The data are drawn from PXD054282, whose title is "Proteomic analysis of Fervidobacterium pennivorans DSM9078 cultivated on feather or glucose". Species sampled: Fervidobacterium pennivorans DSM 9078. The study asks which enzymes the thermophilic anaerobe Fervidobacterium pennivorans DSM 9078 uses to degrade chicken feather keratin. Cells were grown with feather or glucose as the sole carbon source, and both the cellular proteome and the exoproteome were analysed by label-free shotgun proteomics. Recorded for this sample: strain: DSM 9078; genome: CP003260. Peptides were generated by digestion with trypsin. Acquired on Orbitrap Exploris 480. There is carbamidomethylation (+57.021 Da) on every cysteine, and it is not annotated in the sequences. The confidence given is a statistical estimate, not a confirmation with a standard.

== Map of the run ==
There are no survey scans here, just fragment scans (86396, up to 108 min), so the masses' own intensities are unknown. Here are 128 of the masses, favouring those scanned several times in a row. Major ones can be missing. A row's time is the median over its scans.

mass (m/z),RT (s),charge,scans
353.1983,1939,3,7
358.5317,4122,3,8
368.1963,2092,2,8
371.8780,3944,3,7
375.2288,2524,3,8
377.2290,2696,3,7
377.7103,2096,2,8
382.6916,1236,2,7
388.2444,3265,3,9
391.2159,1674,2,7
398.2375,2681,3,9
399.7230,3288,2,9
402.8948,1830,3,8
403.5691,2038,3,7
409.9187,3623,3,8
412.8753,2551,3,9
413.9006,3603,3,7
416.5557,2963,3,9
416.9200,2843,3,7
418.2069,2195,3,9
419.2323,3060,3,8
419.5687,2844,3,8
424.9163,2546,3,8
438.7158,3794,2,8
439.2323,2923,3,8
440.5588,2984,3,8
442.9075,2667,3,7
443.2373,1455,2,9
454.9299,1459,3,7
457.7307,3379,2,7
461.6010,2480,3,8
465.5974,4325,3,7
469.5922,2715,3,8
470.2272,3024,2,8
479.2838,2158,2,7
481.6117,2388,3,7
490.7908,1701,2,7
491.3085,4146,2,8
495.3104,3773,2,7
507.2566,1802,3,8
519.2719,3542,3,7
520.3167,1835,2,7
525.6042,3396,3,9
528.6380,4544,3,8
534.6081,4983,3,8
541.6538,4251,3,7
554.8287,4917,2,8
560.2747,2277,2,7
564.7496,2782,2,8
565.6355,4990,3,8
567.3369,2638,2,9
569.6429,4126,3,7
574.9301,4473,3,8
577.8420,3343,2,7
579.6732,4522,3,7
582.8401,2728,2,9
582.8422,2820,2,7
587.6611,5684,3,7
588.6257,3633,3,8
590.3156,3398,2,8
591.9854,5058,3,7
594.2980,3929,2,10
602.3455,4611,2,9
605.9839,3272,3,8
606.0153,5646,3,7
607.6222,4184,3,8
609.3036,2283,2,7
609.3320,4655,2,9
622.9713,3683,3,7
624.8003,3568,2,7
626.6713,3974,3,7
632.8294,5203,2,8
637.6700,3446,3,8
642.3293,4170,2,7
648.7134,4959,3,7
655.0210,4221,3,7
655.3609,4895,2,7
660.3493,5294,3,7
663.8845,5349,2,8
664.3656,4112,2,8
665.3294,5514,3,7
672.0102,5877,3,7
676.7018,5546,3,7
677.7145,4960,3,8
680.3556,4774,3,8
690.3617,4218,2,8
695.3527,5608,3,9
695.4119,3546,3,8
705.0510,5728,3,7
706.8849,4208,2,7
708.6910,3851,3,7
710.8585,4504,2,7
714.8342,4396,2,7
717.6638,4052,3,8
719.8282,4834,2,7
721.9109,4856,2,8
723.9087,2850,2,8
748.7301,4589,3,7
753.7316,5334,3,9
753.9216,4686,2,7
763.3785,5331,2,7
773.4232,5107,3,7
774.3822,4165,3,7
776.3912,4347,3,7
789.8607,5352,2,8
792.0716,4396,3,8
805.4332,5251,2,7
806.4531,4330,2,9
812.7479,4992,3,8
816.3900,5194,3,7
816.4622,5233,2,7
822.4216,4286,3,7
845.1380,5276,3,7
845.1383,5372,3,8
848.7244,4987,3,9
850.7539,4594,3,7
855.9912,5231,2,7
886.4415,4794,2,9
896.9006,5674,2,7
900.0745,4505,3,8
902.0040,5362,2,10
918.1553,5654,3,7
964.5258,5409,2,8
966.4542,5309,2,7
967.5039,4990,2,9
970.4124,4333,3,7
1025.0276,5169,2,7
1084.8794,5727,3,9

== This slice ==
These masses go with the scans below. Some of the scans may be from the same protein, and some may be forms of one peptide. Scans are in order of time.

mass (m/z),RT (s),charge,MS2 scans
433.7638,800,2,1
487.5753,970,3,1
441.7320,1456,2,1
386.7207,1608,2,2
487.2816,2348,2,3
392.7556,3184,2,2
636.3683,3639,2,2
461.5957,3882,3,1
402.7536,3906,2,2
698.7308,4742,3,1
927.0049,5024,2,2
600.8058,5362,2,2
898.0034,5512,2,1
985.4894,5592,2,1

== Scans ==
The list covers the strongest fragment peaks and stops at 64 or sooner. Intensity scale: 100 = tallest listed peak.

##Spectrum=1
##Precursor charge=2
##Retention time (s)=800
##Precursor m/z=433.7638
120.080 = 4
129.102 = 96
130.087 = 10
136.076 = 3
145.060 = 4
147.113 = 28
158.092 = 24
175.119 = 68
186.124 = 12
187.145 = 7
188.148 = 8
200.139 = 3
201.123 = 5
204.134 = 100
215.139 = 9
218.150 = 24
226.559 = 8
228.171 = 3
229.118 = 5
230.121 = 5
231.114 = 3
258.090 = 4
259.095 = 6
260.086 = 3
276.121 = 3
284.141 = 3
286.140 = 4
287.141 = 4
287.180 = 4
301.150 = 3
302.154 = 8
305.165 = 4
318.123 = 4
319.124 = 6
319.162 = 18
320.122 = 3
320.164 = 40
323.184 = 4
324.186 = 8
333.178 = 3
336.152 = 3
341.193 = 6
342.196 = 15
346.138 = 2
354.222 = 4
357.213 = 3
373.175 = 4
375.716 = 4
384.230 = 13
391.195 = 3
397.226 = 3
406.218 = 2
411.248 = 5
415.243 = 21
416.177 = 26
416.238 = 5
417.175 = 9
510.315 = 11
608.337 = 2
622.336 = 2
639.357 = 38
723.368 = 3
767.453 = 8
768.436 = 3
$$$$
What each peak is:
158.092: y1-NH3
175.119: y1
228.171: b2
357.213: b3
375.716: y6-NH3(2+)
384.230: y6(2+)
411.248: y3
510.315: y4
622.336: y5-NH3
639.357: y5
767.453: y6
Ranked matches:
1. VKEVHVR (confidence 95%)
Apparently also in the isolation window: SGDFKGEK [z=2] - b2 145.060, y1 147.113, b3 260.086, y3 333.178, y5 608.337, y6 723.368

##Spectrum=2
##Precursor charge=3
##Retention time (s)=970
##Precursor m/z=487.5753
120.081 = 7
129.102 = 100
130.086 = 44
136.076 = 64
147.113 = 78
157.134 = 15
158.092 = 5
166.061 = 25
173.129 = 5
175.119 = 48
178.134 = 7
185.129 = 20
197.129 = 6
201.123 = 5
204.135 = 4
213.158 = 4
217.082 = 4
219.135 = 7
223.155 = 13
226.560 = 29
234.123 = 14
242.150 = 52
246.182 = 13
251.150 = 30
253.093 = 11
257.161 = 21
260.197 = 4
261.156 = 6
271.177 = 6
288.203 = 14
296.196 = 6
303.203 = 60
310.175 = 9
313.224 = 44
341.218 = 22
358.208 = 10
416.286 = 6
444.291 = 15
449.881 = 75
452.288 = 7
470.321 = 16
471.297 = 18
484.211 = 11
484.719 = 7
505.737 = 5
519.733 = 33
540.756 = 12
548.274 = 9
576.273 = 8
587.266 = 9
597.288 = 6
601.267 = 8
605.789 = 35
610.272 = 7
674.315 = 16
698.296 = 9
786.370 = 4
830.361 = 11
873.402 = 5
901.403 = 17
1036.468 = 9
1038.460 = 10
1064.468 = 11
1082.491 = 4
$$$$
What each peak is:
129.102: y1-H2O
130.086: y1-NH3
136.076: imm. Y
147.113: y1
223.155: a2
251.150: b2
310.175: y2
449.881: y11(3+)
540.756: b9(2+)
548.274: y9(2+)
576.273: b10(2+)
597.288: y5
605.789: y10(2+)
674.315: y11(2+)
Ranked matches:
1. LHDENVRSEAYK (confidence 99%)

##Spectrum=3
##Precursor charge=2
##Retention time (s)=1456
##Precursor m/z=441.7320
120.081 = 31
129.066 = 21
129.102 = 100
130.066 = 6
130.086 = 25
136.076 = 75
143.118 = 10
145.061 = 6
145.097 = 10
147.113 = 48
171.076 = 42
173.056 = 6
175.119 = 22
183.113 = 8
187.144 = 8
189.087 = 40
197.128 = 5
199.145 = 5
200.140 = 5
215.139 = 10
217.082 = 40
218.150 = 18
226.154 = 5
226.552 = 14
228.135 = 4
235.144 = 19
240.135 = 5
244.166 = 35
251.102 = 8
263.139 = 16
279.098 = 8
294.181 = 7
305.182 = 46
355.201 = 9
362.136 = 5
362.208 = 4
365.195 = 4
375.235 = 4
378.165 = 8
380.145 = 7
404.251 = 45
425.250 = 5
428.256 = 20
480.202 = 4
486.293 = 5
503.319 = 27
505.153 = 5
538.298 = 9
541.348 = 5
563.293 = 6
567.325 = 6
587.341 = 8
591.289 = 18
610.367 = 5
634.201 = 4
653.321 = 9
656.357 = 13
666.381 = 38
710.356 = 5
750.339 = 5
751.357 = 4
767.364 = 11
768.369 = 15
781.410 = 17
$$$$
What each peak is:
129.102: y1-H2O
130.086: y1-NH3
136.076: imm. Y
147.113: y1
189.087: a2
199.145: internal VV
200.140: y2-H2O
217.082: b2
218.150: y2
235.144: internal YV-CO
251.102: internal DY-CO
263.139: internal YV
279.098: internal DY
305.182: y3
362.136: b3-H2O
362.208: internal YVV
378.165: internal DYV
380.145: b3
404.251: y4
486.293: y5-NH3
503.319: y5
666.381: y6
781.410: y7
Ranked matches:
1. TDYVVSAK (confidence 99%)
Apparently also in the isolation window: INDYTVR [z=2] - y1 175.119, b2 228.135, y3 375.235, y4 538.298, y5 653.321, y6 767.364

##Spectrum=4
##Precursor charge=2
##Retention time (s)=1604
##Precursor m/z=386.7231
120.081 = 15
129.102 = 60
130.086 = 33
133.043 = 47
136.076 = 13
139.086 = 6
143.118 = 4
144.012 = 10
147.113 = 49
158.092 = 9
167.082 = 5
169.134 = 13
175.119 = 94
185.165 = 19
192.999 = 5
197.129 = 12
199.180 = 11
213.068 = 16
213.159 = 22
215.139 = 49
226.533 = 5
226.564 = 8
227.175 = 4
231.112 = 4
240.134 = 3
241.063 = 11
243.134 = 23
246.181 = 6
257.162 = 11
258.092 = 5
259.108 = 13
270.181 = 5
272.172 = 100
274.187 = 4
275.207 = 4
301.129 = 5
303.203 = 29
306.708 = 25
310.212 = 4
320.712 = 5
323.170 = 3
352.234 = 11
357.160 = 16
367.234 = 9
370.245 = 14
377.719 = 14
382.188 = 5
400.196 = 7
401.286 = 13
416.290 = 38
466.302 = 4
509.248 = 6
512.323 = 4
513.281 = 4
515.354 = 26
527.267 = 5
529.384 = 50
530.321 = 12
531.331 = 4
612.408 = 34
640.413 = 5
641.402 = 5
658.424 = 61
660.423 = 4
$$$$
What each peak is:
129.102: y1-H2O
130.086: y1-NH3
133.043: a1
147.113: y1
246.181: y2
258.092: b2
270.181: internal VIG
303.203: y3
306.708: y6(2+)
310.212: internal PVI
357.160: b3
367.234: internal PVIG
377.719: prec-H2O(2+)
416.290: y4
466.302: internal PVIGV
515.354: y5
527.267: b5
612.408: y6
Ranked matches:
1. CPVIGVK (confidence 99%)

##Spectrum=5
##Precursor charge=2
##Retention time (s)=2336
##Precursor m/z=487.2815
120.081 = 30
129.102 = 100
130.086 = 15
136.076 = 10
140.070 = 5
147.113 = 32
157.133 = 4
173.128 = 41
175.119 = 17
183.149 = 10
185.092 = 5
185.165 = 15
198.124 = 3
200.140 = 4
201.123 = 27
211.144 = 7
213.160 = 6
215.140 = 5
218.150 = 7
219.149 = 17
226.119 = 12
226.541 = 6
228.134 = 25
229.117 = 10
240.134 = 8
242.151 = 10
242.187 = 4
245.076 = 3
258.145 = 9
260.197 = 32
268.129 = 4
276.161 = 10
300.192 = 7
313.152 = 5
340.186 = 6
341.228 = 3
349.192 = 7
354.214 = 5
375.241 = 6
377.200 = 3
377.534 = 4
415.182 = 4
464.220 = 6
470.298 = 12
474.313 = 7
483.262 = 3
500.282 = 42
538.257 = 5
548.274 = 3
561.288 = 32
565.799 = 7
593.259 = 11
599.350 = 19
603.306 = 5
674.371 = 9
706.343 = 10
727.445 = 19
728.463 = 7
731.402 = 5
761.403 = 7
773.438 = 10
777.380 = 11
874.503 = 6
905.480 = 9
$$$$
What each peak is:
129.102: y1-H2O
130.086: y1-NH3
147.113: y1
173.128: a2
201.123: b2
258.145: y2-H2O
300.192: b3
377.200: y3
415.182: internal PSTE
561.288: y5
674.371: y6
773.438: y7
Ranked matches:
1. SLVIPSTEK (confidence 90%)
Apparently also in the isolation window: QTTPQKAIEDMAK [z=3] - y2 218.150, y3 349.192, y4 464.220, y5 593.259, y6 706.343, y7 777.380, y8 905.480

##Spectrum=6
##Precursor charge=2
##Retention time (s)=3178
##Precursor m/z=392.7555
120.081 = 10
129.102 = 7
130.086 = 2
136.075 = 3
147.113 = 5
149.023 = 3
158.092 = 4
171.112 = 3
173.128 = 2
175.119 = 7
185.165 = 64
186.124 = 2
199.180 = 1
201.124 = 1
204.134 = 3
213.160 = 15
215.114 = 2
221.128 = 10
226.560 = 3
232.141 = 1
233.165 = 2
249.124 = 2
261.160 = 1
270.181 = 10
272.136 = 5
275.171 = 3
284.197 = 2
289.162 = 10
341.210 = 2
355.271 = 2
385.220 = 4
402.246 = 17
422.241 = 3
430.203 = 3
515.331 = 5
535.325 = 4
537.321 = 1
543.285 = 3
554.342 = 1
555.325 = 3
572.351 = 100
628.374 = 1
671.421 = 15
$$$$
What each peak is:
158.092: y1-NH3
171.112: internal GL
175.119: y1
185.165: a2
213.160: b2
215.114: y2-NH3
232.141: y2
270.181: b3
272.136: y3-NH3
284.197: internal GLL
289.162: y3
385.220: y4-NH3
402.246: y4
515.331: y5
555.325: y6-NH3
572.351: y6
671.421: y7
Ranked matches:
1. LVGLLGGR (confidence 99%)

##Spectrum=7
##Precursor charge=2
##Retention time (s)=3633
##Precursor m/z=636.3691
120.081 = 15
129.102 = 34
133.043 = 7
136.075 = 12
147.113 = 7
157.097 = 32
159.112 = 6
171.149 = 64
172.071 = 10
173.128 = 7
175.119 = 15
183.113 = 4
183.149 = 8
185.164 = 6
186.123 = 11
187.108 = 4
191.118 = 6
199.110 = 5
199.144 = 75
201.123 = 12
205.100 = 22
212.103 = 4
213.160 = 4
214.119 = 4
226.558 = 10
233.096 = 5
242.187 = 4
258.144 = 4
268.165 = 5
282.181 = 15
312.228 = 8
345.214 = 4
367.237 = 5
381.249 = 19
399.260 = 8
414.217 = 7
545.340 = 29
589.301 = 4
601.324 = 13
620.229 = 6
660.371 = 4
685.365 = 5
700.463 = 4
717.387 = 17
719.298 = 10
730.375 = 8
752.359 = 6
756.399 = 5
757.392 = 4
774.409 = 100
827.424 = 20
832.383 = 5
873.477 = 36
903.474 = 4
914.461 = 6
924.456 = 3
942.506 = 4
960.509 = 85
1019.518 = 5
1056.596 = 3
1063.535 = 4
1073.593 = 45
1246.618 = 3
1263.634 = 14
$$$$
What each peak is:
129.102: internal VG-CO
157.097: internal VG
159.112: internal SV-CO
171.149: a2
173.128: internal IS-CO
175.119: y1
183.113: internal IS-H2O
185.164: internal VI-CO
187.108: internal SV
199.144: b2
201.123: internal IS
213.160: internal VI
214.119: internal VGG
258.144: internal GTV
312.228: b3
381.249: b4-H2O
399.260: b4
545.340: y5
660.371: y6
717.387: y7
756.399: y8-H2O
774.409: y8
873.477: y9
942.506: y10-H2O
960.509: y10
1073.593: y11
Ranked matches:
1. VVISVGGDGTVLR (confidence 99%)

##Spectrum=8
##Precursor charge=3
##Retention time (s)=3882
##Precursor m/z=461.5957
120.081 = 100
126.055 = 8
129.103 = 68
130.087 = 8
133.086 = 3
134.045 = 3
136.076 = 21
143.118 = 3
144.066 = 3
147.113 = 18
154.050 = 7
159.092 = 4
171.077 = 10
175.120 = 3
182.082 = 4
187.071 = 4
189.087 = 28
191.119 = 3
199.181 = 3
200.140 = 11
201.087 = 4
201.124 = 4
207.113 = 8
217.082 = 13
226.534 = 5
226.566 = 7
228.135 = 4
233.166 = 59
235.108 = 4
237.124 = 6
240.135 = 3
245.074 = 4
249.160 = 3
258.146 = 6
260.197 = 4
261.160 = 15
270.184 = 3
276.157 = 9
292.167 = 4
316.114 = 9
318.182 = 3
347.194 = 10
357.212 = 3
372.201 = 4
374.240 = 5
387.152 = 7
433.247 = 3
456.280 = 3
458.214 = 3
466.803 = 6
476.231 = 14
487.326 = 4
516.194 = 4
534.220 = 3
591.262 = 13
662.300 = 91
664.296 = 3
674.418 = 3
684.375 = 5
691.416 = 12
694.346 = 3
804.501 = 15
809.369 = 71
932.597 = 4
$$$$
What each peak is:
120.081: imm. F
129.103: y1-H2O
130.087: y1-NH3
136.076: imm. Y
147.113: y1
189.087: a2
217.082: b2
260.197: y2
318.182: internal LGF
357.212: y3-NH3
374.240: y3
466.803: y8(2+)
487.326: y4
691.416: y6
804.501: y7
932.597: y8
Ranked matches:
1. SEAYKLGFINLK (confidence 99%)

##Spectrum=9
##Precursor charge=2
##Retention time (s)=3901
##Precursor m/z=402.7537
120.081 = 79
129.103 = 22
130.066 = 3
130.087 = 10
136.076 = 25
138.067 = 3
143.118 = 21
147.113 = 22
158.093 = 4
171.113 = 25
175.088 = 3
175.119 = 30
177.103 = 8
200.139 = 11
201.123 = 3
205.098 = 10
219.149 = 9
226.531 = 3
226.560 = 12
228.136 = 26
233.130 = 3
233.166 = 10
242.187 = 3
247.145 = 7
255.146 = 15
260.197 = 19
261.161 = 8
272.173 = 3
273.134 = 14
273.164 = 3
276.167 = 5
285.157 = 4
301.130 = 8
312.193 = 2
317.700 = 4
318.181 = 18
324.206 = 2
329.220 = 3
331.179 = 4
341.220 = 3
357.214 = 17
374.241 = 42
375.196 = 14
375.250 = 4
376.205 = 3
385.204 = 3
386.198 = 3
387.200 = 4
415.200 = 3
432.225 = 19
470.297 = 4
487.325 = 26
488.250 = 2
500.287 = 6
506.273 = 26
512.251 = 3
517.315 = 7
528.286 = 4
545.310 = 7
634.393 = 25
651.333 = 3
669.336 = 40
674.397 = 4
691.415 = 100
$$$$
Relative to scan 8, the neutral mass is about 578.27 Da lighter. The peaks in common include that scan's y1, y2, y3, y4 and y6.
What each peak is:
120.081: imm. F
129.103: y1-H2O
130.087: y1-NH3
143.118: a2
147.113: y1
171.113: b2
177.103: internal GF-CO
200.139: internal IN-CO
205.098: internal GF
228.136: internal IN
233.166: internal FI-CO
242.187: y2-H2O
260.197: y2
261.161: internal FI
317.700: y5(2+)
318.181: b3
341.220: internal INL
357.214: y3-NH3
374.241: y3
432.225: internal GFIN
470.297: y4-NH3
487.325: y4
517.315: a5
528.286: b5-NH3
545.310: b5
634.393: y5
691.415: y6
Ranked matches:
1. LGFINLK (confidence 95%)

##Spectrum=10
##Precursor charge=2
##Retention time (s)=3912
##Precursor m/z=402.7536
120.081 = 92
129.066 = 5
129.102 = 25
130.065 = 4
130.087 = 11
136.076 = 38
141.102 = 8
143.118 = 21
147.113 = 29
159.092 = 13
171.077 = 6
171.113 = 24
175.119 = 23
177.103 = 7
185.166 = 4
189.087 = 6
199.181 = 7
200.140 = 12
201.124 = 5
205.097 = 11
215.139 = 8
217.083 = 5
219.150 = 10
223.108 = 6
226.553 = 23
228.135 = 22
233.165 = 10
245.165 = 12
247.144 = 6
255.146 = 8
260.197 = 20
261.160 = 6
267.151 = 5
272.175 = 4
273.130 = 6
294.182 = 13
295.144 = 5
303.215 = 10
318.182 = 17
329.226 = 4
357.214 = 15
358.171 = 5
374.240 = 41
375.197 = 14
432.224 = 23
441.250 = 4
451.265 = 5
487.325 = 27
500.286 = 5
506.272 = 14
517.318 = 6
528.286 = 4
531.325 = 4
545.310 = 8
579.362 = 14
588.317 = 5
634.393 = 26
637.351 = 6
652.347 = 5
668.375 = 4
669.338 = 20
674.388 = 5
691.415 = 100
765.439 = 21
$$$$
The same precursor as scan 9 and at about the same time. Recurring here: scan 9's b3, b5, y1, y2, y3, y4, y5 and y6.
What each peak is:
120.081: imm. F
129.102: y1-H2O
130.087: y1-NH3
143.118: a2
147.113: y1
171.113: b2
177.103: internal GF-CO
200.140: internal IN-CO
205.097: internal GF
228.135: internal IN
233.165: internal FI-CO
260.197: y2
261.160: internal FI
318.182: b3
357.214: y3-NH3
374.240: y3
432.224: internal GFIN
487.325: y4
517.318: a5
528.286: b5-NH3
545.310: b5
634.393: y5
674.388: y6-NH3
691.415: y6
Ranked matches:
1. LGFINLK (confidence 95%)

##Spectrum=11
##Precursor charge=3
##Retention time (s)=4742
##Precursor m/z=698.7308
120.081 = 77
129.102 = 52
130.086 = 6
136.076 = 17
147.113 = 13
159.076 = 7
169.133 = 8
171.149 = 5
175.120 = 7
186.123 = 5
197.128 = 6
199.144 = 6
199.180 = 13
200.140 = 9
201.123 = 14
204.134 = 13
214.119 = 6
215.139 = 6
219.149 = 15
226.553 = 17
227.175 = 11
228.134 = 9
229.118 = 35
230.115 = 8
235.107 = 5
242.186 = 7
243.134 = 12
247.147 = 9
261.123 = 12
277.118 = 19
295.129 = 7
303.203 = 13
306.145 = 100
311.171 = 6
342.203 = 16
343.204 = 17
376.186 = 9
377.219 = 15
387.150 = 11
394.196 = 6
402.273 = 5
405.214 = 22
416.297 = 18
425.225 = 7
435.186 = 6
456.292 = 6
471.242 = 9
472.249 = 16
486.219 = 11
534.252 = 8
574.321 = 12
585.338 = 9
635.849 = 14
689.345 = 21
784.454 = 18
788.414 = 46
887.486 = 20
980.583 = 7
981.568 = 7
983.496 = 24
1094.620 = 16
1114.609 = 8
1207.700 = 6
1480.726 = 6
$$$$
What each peak is:
129.102: y1-H2O
130.086: y1-NH3
147.113: y1
169.133: b3-H2O(2+)
186.123: y2-H2O
204.134: y2
242.186: b2
303.203: y3
311.171: internal PVN
387.150: internal VDGD
402.273: y4
574.321: y6
689.345: y7
784.454: b7
788.414: y8
887.486: y9
980.583: b9
1094.620: b10
1114.609: y11
1207.700: b11
Ranked matches:
1. IKITVNDPVNLVVDGDVVGK (confidence 99%)

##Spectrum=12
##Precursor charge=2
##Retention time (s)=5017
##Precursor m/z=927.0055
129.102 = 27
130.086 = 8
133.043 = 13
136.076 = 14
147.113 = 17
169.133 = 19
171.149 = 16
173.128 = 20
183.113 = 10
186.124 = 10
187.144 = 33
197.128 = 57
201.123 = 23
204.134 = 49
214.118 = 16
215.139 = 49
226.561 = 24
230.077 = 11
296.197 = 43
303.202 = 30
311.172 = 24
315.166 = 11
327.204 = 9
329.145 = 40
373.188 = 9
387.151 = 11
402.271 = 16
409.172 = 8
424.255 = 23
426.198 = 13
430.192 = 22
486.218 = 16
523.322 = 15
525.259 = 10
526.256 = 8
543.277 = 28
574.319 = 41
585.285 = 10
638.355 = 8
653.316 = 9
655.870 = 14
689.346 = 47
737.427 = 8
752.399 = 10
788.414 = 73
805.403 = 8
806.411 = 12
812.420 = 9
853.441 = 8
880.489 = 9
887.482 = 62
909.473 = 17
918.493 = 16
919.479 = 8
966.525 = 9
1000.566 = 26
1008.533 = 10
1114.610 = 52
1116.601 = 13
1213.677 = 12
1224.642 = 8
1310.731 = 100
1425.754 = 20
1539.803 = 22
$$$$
Relative to scan 11, the neutral mass is about 241.17 Da lighter. The peaks in common include that scan's y2, y3, y4, y6, y7, y8, y9 and y11. Shifted by that mass: scan 11's b7 to 543.277 (b5 here), b10 to 853.441 (b8 here), b11 to 966.525 (b9 here).
What each peak is:
129.102: y1-H2O
130.086: y1-NH3
147.113: y1
173.128: internal TV-CO
183.113: internal TV-H2O
186.124: y2-H2O
187.144: a2
197.128: b2-H2O
201.123: internal TV
204.134: y2
214.118: internal VN
215.139: b2
230.077: internal ND
296.197: b3-H2O
303.202: y3
311.172: internal PVN
315.166: internal TVN
327.204: internal VNL
329.145: internal VND
387.151: internal VDGD
402.271: y4
424.255: internal PVNL
426.198: internal VNDP
430.192: internal TVND
523.322: internal PVNLV
526.256: b5-NH3
543.277: b5
574.319: y6
655.870: y13(2+)
689.346: y7
788.414: y8
853.441: b8
887.482: y9
918.493: prec-NH3(2+)
966.525: b9
1000.566: y10
1114.610: y11
1213.677: y12
1310.731: y13
1425.754: y14
1539.803: y15
Ranked matches:
1. ITVNDPVNLVVDGDVVGK (confidence 99%)

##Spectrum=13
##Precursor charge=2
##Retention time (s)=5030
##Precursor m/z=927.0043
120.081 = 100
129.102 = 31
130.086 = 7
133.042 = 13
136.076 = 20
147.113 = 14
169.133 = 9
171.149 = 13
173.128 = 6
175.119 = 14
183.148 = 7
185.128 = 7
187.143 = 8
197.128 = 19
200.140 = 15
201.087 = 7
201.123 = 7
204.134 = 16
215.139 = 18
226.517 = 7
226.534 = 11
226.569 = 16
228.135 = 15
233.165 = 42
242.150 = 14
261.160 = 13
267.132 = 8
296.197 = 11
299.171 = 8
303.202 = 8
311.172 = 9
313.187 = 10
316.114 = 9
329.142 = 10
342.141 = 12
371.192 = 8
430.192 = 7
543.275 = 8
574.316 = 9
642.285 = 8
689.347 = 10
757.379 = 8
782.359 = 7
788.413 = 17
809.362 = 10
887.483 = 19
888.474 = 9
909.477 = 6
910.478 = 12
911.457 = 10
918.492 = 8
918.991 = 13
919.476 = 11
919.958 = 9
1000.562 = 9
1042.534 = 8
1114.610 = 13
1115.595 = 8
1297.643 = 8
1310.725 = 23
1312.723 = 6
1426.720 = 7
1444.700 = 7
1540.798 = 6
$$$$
Same precursor as scan 12 and at about the same time. The peaks in common include scan 12's y3, y6, y7, y8, y9, y10, y11 and y13.
What each peak is:
129.102: y1-H2O
130.086: y1-NH3
147.113: y1
187.143: a2
197.128: b2-H2O
204.134: y2
215.139: b2
296.197: b3-H2O
303.202: y3
311.172: internal PVN
329.142: internal VND
371.192: internal VVDG
430.192: internal TVND
543.275: b5
574.316: y6
689.347: y7
788.413: y8
887.483: y9
918.492: prec-NH3(2+)
918.991: prec-NH3(2+) 13C
1000.562: y10
1114.610: y11
1310.725: y13
Ranked matches:
1. ITVNDPVNLVVDGDVVGK (confidence 99%)

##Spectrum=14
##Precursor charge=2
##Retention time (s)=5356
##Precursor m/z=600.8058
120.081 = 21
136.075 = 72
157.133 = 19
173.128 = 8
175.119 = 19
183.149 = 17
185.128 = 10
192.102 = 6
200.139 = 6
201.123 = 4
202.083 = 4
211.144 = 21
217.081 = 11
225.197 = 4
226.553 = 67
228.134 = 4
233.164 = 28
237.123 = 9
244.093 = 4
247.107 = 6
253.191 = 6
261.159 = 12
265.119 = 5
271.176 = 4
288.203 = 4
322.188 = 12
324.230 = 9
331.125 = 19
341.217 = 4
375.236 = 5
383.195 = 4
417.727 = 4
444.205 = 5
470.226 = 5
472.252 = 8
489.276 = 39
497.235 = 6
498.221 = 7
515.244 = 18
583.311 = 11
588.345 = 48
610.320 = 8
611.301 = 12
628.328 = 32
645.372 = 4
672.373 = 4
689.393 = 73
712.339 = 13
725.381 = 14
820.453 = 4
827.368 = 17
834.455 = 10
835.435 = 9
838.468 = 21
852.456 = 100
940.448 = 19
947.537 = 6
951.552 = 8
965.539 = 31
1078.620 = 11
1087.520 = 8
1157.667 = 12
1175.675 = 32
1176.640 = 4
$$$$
What each peak is:
120.081: imm. F
175.119: y1
233.164: a2
261.159: b2
322.188: y2
712.339: y5
827.368: y6
940.448: y7
1087.520: y8
Ranked matches:
1. IFIDFQDFR (confidence 99%)

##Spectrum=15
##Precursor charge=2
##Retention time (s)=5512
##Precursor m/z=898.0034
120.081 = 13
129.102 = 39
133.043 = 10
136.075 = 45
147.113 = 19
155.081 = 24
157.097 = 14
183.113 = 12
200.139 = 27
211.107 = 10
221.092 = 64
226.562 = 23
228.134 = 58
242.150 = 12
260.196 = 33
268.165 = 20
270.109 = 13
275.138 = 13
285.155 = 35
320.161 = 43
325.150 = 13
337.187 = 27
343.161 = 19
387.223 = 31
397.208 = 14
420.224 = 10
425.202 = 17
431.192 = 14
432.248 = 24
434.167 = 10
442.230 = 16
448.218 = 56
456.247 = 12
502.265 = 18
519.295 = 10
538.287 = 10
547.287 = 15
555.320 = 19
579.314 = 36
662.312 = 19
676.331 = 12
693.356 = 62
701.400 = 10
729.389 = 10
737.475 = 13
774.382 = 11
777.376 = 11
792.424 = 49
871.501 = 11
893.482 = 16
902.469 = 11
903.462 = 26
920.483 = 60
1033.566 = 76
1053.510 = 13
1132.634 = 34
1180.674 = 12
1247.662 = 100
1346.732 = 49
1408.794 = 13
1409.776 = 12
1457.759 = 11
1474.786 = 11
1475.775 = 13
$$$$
What each peak is: nothing assigned
Ranked matches: not identified
Some peaks fit a peptide that may have been co-isolated: YGVQVDVIQVNFGDIK [z=2] - y1 147.113, b2 221.092, y2 260.196, b3 320.161, y4 432.248, b4 448.218, b5 547.287, y5 579.314, b6 662.312, y6 693.356, y7 792.424, y8 920.483, y9 1033.566, y10 1132.634, y11 1247.662, y12 1346.732, y13 1474.786

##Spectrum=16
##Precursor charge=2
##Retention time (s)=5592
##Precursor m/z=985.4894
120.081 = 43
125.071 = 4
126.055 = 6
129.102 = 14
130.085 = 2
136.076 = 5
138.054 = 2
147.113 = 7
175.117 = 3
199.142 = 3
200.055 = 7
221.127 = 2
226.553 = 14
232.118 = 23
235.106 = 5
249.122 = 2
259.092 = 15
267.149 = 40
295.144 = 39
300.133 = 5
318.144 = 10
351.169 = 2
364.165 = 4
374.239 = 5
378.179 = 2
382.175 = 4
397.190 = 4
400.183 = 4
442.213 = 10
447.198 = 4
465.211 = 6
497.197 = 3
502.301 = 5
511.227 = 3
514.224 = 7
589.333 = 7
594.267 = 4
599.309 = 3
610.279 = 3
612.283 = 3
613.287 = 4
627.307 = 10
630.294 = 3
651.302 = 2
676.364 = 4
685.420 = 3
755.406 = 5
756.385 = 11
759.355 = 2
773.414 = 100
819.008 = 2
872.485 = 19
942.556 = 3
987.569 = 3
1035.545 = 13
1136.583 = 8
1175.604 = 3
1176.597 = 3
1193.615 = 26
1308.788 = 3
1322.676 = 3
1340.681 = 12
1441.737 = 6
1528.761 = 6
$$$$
What each peak is:
120.081: imm. F
129.102: y1-H2O
130.085: y1-NH3
136.076: imm. Y
147.113: y1
221.127: internal TF-CO
235.106: internal FS
249.122: internal TF
267.149: a2
295.144: b2
364.165: internal FFS-H2O
374.239: y3
382.175: internal FFS
400.183: internal PSSQ
442.213: b3
502.301: y4
511.227: b4-H2O
514.224: internal PSSQN
589.333: y5
612.283: b5-H2O
627.307: internal PSSQNL
630.294: b5
676.364: y6
755.406: y7-H2O
756.385: y7-NH3
759.355: b6-H2O
773.414: y7
872.485: y8
1035.545: y9
1136.583: y10
1175.604: y11-H2O
1176.597: y11-NH3
1193.615: y11
1322.676: y12-H2O
1340.681: y12
1441.737: y13
1528.761: y14
Ranked matches:
1. FFFSTFGTYVPSSQNLK (confidence 99%)

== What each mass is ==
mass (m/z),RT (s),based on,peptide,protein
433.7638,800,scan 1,VKEVHVR,nadK
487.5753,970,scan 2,LHDENVRSEAYK,Uncharacterized protein (H9UEJ9)
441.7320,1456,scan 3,TDYVVSAK,nadK
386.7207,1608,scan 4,CPVIGVK,nadK
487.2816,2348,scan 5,SLVIPSTEK,nadK
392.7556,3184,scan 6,LVGLLGGR,Uncharacterized protein (H9UEJ9)
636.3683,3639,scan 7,VVISVGGDGTVLR,nadK
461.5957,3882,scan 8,SEAYKLGFINLK,Uncharacterized protein (H9UEJ9)
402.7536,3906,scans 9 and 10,LGFINLK,Uncharacterized protein (H9UEJ9)
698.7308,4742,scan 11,IKITVNDPVNLVVDGDVVGK,nadK
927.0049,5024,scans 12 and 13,ITVNDPVNLVVDGDVVGK,nadK
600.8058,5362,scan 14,IFIDFQDFR,Uncharacterized protein (H9UEJ9)
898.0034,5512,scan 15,unknown,-
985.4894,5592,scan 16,FFFSTFGTYVPSSQNLK,Uncharacterized protein (H9UEJ9)

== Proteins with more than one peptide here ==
- Scans 1, 3, 4, 5, 7, 11, 12 and 13: 7 peptides of NAD kinase (nadK, H9UAJ3). These scans cover residues 9-16, 51-63, 70-76 and 196-231 of its 267 residues.
- Scans 2, 6, 8, 9, 10, 14 and 16: 6 peptides of Uncharacterized protein (Ferpe_1893, H9UEJ9). These scans cover residues 72-90 and 235-268 of its 298 residues.